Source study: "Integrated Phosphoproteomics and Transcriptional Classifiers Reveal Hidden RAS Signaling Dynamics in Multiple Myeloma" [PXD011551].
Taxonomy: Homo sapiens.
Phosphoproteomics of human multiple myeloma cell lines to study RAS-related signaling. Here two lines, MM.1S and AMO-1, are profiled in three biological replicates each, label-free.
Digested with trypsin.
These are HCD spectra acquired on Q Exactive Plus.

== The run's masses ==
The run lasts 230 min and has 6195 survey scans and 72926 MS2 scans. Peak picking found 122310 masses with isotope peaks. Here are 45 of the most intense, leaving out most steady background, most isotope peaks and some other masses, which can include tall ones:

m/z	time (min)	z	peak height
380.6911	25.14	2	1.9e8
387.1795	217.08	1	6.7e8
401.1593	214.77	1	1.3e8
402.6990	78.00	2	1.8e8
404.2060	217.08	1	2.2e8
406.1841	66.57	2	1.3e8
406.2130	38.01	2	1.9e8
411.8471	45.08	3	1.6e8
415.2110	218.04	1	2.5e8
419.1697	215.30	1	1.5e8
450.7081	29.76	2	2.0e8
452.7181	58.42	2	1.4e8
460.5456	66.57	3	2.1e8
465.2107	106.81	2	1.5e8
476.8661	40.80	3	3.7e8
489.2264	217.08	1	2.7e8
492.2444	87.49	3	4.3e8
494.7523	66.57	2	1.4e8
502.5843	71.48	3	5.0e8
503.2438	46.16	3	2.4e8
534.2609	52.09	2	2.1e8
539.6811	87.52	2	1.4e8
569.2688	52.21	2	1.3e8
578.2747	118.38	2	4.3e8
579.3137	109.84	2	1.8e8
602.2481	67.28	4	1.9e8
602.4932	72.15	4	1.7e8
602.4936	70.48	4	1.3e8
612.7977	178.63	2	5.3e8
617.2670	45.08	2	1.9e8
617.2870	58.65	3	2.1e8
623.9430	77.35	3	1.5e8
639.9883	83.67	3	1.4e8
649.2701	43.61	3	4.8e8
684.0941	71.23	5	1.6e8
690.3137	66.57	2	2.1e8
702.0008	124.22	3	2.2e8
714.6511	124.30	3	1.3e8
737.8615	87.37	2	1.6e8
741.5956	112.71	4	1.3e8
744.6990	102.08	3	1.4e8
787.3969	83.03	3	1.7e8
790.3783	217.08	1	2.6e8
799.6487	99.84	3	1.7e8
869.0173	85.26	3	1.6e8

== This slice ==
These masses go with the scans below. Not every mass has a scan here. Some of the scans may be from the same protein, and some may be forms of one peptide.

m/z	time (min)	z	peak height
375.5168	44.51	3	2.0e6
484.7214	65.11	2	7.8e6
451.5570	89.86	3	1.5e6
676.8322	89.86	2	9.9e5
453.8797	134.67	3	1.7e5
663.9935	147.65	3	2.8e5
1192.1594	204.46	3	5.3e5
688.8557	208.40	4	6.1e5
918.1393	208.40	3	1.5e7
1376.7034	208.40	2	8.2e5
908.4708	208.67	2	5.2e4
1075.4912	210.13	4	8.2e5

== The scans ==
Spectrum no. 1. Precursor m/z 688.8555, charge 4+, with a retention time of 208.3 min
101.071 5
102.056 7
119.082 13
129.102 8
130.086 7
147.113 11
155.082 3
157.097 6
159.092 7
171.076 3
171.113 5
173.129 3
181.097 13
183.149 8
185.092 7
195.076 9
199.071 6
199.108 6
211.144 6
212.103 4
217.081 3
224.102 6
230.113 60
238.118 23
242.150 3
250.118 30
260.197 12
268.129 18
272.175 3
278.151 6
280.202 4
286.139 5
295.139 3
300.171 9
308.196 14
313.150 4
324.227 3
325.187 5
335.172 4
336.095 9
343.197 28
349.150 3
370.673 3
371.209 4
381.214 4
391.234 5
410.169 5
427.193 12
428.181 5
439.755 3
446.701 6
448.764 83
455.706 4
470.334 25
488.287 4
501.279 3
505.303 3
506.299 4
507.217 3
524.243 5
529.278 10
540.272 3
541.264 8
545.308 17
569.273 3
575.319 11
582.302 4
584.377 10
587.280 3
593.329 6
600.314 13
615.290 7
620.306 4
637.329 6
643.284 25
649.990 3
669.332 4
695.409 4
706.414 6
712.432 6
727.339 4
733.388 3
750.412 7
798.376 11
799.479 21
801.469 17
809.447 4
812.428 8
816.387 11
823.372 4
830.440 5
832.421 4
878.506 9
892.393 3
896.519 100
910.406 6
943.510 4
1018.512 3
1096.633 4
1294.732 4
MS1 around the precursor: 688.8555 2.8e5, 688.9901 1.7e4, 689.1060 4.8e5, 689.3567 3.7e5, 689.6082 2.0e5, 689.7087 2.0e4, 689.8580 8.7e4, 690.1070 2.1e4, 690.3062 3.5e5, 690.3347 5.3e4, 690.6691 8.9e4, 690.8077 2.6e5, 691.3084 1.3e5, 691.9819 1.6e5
Possible sequences:
1) TQLWASEPGT(+79.97)PPLPTSLPSQNPILK (high)
2) TQLWAS(+79.97)EPGTPPLPTSLPSQNPILK (very low)
The fragments leave the site open.
Fragment assignments, taking the likeliest candidate:
101.071 Q immonium
102.056 E immonium
129.102 y1-H2O
130.086 y1-NH3
147.113 y1
155.082 internal PG
157.097 internal PS-CO
159.092 W immonium
171.113 internal PT-CO
181.097 internal PT-H2O
183.149 internal PL-CO
185.092 internal PS
199.071 internal SE-H2O
199.108 internal PT
211.144 internal PL
212.103 b2-H2O
217.081 internal SE
230.113 b2
242.150 internal QL
260.197 y2
268.129 internal PTS-H2O
272.175 internal LW-CO
286.139 internal PTS
295.139 internal PSQ-H2O
300.171 internal LW
308.196 internal PPL
313.150 internal PSQ
324.227 internal PIL
325.187 b3-H2O
336.095 internal PGT(+79.97)
343.197 b3
371.209 internal LWA
391.234 y7-H2O++
427.193 internal PSQN
439.755 y8-H2O++
448.764 y8++
470.334 y4
501.279 a4
505.303 y9++
506.299 internal PPLPT
524.243 internal PSQNP
529.278 b4
582.302 b5-H2O
584.377 y5
593.329 internal PPLPTS
600.314 b5
637.329 internal PSQNPI
643.284 internal PGT(+79.97)PPL
669.332 b6-H2O
695.409 y6-NH3
712.432 y6
798.376 b7-H2O
801.469 y15++
816.387 b7
878.506 y8-H2O
896.519 y8
1096.633 y10
1294.732 y12

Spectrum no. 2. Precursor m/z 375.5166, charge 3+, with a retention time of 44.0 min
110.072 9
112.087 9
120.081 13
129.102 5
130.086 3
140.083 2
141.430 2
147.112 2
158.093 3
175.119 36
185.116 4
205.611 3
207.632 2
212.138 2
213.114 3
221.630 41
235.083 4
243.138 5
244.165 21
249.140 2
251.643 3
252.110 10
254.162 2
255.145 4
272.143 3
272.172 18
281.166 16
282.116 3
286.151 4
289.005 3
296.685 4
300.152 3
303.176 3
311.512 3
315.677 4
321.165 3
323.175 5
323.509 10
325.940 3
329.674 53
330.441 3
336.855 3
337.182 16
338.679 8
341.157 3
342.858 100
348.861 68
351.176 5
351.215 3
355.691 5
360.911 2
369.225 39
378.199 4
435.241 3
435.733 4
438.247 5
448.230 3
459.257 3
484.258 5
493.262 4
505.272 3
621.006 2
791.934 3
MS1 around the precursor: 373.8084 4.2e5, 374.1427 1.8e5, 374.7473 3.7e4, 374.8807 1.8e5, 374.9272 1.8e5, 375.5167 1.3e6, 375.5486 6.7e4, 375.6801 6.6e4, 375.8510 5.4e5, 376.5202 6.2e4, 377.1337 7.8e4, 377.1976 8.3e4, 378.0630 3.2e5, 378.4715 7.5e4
Possible sequences:
1) RERFS(+79.97)PPR (very high)
Fragment assignments:
112.087 R-NH3 immonium
120.081 F immonium
158.093 y1-NH3
175.119 y1
185.116 y3++
213.114 b3-NH3++
221.630 b3++
254.162 y2-H2O
255.145 y2-NH3
272.172 y2
286.151 b2
329.674 b5-H3PO4++
342.858 p-H3PO4+++
351.215 y3-H2O
369.225 y3
378.199 b6-H3PO4++
435.733 y7-H3PO4++
438.247 y4-H3PO4

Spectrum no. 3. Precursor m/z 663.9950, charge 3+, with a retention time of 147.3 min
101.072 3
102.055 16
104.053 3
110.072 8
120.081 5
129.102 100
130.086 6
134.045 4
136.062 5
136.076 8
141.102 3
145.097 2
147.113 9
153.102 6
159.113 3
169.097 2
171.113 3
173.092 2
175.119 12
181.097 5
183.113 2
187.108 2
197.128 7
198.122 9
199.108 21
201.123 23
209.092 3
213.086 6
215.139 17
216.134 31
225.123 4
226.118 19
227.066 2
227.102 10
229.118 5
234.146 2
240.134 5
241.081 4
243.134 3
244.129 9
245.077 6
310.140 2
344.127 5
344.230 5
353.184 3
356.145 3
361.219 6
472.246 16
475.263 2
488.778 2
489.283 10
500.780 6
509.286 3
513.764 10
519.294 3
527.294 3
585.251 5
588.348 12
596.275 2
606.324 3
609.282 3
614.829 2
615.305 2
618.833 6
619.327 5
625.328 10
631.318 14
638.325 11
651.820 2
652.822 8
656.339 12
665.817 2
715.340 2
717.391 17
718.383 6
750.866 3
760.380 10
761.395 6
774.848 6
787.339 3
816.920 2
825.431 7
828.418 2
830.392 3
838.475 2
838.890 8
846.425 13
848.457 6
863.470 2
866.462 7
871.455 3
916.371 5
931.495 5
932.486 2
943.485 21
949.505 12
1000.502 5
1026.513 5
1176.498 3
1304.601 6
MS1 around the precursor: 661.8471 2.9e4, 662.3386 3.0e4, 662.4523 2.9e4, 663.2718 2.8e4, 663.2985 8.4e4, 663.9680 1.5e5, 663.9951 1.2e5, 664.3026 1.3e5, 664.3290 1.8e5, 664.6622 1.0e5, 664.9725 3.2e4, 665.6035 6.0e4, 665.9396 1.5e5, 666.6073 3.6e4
Possible sequences:
1) ELQREPLT(+79.97)PEEVQSVR (very high)
Fragment assignments:
101.072 Q immonium
102.055 a1
175.119 y1
215.139 a2
225.123 b2-H2O
243.134 b2
353.184 b3-H2O
356.145 internal PEE
361.219 y3
472.246 y8++
475.263 b8-H3PO4++
489.283 y4
509.286 b4-H2O
513.764 y9-H3PO4++
527.294 b4
588.348 y5
618.833 y11-H3PO4++
638.325 b5-H2O
652.822 b11-H3PO4++
656.339 b5
717.391 y6
761.395 y13-H3PO4++
825.431 y14-H3PO4++
828.418 y7-H2O
838.475 a7
846.425 y7
848.457 b7-H2O
866.462 b7
943.485 y8
949.505 b8-H3PO4
1026.513 y9-H3PO4

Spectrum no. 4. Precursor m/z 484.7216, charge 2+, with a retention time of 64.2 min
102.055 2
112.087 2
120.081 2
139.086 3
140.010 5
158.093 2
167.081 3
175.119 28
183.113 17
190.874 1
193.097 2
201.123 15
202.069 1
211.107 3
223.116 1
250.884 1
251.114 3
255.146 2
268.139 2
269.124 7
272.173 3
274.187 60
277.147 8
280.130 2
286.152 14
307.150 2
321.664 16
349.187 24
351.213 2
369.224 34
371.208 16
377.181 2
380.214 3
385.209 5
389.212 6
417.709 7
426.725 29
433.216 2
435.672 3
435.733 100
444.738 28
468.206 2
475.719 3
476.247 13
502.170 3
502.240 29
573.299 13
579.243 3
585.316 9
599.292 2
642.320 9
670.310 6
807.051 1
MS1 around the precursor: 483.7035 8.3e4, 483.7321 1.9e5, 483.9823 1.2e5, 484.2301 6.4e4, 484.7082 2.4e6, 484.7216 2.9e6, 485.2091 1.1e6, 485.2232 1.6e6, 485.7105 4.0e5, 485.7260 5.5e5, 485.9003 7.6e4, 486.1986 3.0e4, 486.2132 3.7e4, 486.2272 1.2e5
Against scan 2, this peptide measures about 156.10 Da lighter. The peaks in common include scan 2's y1, y2 and y3.
Possible sequences:
1) ERFS(+79.97)PPR (very high)
Fragment assignments:
102.055 a1
112.087 R-NH3 immonium
120.081 F immonium
158.093 y1-NH3
175.119 y1
255.146 y2-NH3
268.139 b2-H2O
269.124 b2-NH3
272.173 y2
286.152 b2
351.213 y3-H2O
369.224 y3
371.208 y6-H3PO4++
433.216 b3
435.733 p-H3PO4++
475.719 p-H2O++
502.240 b4-H3PO4
585.316 y5-H3PO4
599.292 b5-H3PO4

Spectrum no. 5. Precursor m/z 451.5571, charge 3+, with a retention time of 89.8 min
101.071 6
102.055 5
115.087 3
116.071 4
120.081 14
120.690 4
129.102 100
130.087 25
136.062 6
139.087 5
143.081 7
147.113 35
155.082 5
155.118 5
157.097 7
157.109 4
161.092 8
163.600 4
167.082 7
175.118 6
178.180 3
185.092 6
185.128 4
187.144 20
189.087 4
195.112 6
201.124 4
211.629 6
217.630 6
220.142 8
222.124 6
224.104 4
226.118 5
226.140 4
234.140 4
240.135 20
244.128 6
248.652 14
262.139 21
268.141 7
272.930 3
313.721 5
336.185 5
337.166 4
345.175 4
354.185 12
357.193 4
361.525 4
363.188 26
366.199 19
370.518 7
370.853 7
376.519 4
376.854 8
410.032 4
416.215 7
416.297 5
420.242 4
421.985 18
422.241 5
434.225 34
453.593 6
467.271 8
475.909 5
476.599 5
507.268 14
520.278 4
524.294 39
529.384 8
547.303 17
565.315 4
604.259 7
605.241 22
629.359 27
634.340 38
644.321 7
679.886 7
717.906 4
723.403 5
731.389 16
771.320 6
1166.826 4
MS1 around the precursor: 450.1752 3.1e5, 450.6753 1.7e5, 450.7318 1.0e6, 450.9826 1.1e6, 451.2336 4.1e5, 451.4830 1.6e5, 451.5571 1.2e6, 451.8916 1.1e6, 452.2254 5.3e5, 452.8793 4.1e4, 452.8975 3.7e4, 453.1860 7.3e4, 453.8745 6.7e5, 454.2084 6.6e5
Possible sequences:
1) QRS(+79.97)LGPSLATDK (very high)
Fragment assignments:
101.071 a1
129.102 y1-H2O
130.087 y1-NH3
147.113 y1
155.082 internal GP
157.097 internal PS-CO
167.082 internal PS-H2O
185.092 internal PS
185.128 internal LA
201.124 internal SL
234.140 b4-H3PO4++
244.128 y2-H2O
262.139 y2
268.141 b2-NH3
345.175 y3-H2O
354.185 b3-H3PO4
357.193 y7-H2O++
363.188 y3
366.199 y7++
416.215 y4-H2O
434.225 y4
467.271 b4-H3PO4
524.294 b5-H3PO4
547.303 y5
604.259 b5-H2O
605.241 b5-NH3
634.340 y6
731.389 y7

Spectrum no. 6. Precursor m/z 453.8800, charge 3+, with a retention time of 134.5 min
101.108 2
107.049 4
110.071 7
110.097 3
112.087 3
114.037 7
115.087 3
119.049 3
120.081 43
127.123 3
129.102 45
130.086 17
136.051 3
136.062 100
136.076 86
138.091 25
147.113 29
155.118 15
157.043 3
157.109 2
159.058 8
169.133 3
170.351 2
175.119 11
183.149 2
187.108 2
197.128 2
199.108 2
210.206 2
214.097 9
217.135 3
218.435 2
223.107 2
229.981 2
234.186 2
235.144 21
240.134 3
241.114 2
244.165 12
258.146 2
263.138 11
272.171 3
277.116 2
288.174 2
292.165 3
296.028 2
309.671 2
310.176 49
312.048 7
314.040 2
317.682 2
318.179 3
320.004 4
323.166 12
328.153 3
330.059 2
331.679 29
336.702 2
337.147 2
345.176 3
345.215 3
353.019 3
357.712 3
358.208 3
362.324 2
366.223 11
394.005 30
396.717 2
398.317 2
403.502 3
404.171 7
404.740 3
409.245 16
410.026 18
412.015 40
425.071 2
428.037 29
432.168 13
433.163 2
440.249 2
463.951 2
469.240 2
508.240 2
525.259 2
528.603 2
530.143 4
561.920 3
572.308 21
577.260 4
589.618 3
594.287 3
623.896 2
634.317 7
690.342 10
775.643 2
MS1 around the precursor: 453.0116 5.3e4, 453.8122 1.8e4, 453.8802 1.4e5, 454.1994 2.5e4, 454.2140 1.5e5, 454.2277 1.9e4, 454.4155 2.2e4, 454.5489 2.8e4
Possible sequences:
1) KESYS(+79.97)IYVYK (very high)
Fragment assignments:
101.108 a1
129.102 y1-H2O
130.086 y1-NH3
136.076 Y immonium
147.113 y1
240.134 b2-H2O
258.146 b2
292.165 y2-H2O
310.176 y2
328.153 b3-NH3
345.176 b3
409.245 y3
508.240 b4
572.308 y4
577.260 b5-H3PO4
690.342 b6-H3PO4

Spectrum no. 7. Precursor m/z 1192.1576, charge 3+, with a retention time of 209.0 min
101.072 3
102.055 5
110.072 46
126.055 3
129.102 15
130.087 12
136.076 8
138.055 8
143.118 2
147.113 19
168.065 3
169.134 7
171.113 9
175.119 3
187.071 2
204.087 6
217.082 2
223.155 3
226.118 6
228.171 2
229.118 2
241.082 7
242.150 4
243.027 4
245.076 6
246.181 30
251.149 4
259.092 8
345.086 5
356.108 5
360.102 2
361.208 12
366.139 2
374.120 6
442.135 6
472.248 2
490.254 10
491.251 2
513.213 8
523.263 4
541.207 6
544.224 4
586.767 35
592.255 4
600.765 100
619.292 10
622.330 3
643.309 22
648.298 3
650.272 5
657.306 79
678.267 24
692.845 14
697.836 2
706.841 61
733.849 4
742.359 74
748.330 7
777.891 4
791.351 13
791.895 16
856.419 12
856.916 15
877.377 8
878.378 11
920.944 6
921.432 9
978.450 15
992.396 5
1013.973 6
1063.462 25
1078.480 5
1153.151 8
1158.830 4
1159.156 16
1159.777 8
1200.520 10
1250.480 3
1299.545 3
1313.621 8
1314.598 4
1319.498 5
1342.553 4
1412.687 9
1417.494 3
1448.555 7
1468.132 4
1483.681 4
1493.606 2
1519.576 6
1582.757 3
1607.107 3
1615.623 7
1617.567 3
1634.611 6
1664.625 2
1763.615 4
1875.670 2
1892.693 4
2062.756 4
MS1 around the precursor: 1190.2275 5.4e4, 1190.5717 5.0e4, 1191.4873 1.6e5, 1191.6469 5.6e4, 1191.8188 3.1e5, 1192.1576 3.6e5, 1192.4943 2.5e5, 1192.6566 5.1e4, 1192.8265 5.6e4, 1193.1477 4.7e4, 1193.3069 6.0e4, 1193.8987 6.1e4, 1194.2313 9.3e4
Possible sequences: not identified

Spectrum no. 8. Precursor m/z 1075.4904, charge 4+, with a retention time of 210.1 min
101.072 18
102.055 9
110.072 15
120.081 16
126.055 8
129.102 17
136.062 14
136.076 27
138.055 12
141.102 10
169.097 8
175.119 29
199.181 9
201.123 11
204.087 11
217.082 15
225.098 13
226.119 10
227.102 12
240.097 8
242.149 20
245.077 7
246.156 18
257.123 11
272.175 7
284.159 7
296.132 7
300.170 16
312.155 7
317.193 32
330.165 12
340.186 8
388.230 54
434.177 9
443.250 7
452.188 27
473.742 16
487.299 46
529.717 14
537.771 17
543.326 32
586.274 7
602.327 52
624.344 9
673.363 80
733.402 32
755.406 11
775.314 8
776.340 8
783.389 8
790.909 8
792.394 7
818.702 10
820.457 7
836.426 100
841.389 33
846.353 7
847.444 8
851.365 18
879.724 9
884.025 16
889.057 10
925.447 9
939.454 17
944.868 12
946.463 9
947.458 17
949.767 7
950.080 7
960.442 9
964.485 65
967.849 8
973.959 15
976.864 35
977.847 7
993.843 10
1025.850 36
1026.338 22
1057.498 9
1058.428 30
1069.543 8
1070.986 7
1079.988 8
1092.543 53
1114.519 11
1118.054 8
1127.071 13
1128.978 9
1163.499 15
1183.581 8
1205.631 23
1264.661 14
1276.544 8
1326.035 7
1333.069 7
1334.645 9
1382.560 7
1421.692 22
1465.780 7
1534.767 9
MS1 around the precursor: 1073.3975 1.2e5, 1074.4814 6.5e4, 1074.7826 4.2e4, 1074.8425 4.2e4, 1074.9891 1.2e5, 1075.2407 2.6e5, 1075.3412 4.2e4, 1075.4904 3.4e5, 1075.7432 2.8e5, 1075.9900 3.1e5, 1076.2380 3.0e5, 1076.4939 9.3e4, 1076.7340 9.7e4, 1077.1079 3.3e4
Possible sequences:
1) LWTLS(+79.97)ANDMEDDSM(+15.99)DLIDSDELLDPEDLKKPDPASLR (very low)
2) LWTLSANDMEDDS(+79.97)M(+15.99)DLIDSDELLDPEDLKKPDPASLR (very low)
3) LWT(+79.97)LSANDMEDDSM(+15.99)DLIDSDELLDPEDLKKPDPASLR (very low)
4) LWTLSANDM(+15.99)EDDS(+79.97)MDLIDSDELLDPEDLKKPDPASLR (very low)
The fragments leave the site open.
Fragment assignments, taking the likeliest candidate:
102.055 E immonium
175.119 y1
272.175 a2
300.170 b2
543.326 y5
733.402 y13++
755.406 y7
790.909 y14++
847.444 y15++
1069.543 y19++
1070.986 p-H2O++++
1118.054 y20-H2O++
1127.071 y20++
1465.780 y13

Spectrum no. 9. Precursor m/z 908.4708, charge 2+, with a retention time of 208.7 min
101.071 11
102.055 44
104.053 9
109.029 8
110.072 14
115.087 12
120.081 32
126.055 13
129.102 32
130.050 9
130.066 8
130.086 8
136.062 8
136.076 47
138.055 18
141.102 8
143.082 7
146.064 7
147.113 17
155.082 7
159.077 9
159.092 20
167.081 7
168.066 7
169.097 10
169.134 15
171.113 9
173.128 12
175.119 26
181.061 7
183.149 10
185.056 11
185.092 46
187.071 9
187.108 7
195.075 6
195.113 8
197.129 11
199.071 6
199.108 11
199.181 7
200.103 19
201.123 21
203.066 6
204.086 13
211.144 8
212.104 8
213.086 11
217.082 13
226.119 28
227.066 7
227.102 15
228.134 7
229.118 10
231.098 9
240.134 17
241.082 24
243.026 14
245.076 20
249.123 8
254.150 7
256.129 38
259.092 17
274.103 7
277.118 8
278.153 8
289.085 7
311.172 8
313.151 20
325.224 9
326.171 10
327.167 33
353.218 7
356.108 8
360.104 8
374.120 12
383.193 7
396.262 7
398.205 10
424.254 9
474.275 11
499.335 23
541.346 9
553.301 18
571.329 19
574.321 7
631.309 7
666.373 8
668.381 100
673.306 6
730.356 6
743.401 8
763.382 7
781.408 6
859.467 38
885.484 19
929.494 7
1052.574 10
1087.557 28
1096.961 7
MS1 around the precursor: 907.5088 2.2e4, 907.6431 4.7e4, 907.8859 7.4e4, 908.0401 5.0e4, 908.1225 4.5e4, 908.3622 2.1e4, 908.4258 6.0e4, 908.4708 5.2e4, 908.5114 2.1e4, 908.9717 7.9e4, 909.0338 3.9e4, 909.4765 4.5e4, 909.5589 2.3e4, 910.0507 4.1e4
Possible sequences:
1) LGS(+79.97)IAEIDLGVPPPVMK (very high)
Fragment assignments:
102.055 E immonium
104.053 M immonium
129.102 y1-H2O
130.086 y1-NH3
147.113 y1
171.113 b2
240.134 b3-H3PO4
254.150 internal GVP
278.153 y2
353.218 b4-H3PO4
424.254 b5-H3PO4
474.275 y4
553.301 b6-H3PO4
571.329 y5
668.381 y6
781.408 b8-H3PO4
1052.574 y10

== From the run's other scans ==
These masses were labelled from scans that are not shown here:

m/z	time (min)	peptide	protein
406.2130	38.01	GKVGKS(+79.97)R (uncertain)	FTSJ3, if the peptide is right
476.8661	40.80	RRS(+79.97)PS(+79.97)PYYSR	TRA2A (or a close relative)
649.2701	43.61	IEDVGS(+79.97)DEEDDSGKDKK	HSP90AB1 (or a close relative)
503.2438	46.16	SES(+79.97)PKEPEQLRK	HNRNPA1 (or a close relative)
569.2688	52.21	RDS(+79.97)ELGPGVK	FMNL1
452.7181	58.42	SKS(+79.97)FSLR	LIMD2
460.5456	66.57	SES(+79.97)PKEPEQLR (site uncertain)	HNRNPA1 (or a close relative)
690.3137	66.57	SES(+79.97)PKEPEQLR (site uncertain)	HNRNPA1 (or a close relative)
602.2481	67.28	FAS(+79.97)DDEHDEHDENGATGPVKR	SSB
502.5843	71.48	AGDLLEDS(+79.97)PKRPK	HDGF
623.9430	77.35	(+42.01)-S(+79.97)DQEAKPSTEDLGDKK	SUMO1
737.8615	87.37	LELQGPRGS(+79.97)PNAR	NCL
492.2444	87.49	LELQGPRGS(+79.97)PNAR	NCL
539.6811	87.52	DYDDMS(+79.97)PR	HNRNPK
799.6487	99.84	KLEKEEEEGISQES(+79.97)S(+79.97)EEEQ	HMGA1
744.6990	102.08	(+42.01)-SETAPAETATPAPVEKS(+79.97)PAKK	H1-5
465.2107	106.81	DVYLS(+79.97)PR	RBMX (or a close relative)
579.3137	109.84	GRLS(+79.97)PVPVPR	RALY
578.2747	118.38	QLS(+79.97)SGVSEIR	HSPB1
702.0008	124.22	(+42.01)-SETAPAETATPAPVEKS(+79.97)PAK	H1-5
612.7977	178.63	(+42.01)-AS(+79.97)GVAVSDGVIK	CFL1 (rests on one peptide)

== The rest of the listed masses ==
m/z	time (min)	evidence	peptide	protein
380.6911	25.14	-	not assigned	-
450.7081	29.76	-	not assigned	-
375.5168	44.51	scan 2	RERFS(+79.97)PPR	SRRT
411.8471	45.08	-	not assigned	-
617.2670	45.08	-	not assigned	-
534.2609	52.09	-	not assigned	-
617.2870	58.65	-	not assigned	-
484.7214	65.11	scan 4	ERFS(+79.97)PPR	SRRT
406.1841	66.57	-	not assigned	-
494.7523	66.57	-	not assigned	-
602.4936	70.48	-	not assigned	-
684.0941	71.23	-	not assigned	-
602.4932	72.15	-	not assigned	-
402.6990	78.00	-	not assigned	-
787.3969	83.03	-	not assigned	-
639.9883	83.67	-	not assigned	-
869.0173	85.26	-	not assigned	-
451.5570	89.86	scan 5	QRS(+79.97)LGPSLATDK	TMX1
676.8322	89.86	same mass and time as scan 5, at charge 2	QRS(+79.97)LGPSLATDK	TMX1
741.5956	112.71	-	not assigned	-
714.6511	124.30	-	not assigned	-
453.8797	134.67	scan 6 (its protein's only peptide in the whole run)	KESYS(+79.97)IYVYK	H2BC11 (or a close relative) (rests on one peptide)
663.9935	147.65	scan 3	ELQREPLT(+79.97)PEEVQSVR	CIAPIN1
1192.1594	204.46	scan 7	not assigned	-
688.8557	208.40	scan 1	TQLWASEPGT(+79.97)PPLPTSLPSQNPILK (site uncertain)	SRRT
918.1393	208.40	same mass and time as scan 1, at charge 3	TQLWASEPGT(+79.97)PPLPTSLPSQNPILK (site uncertain)	SRRT
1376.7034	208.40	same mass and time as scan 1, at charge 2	TQLWASEPGT(+79.97)PPLPTSLPSQNPILK (site uncertain)	SRRT
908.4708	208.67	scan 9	LGS(+79.97)IAEIDLGVPPPVMK	SRRT
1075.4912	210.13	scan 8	LWTLS(+79.97)ANDMEDDSM(+15.99)DLIDSDELLDPEDLKKPDPASLR (site uncertain)	CIAPIN1
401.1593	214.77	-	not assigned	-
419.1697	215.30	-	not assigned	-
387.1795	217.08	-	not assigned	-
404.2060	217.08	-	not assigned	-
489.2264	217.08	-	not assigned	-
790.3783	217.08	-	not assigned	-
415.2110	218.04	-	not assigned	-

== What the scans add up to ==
- Scans 1, 2, 4 and 9: 4 peptides of Serrate RNA effector molecule homolog (SRRT, Q9BXP5). These scans cover residues 63-70, 134-150 and 535-559 of its 876 residues.
- Scans 3 and 8: 2 peptides of Anamorsin (CIAPIN1, Q6FI81). These scans cover residues 129-144 and 197-233 of its 312 residues.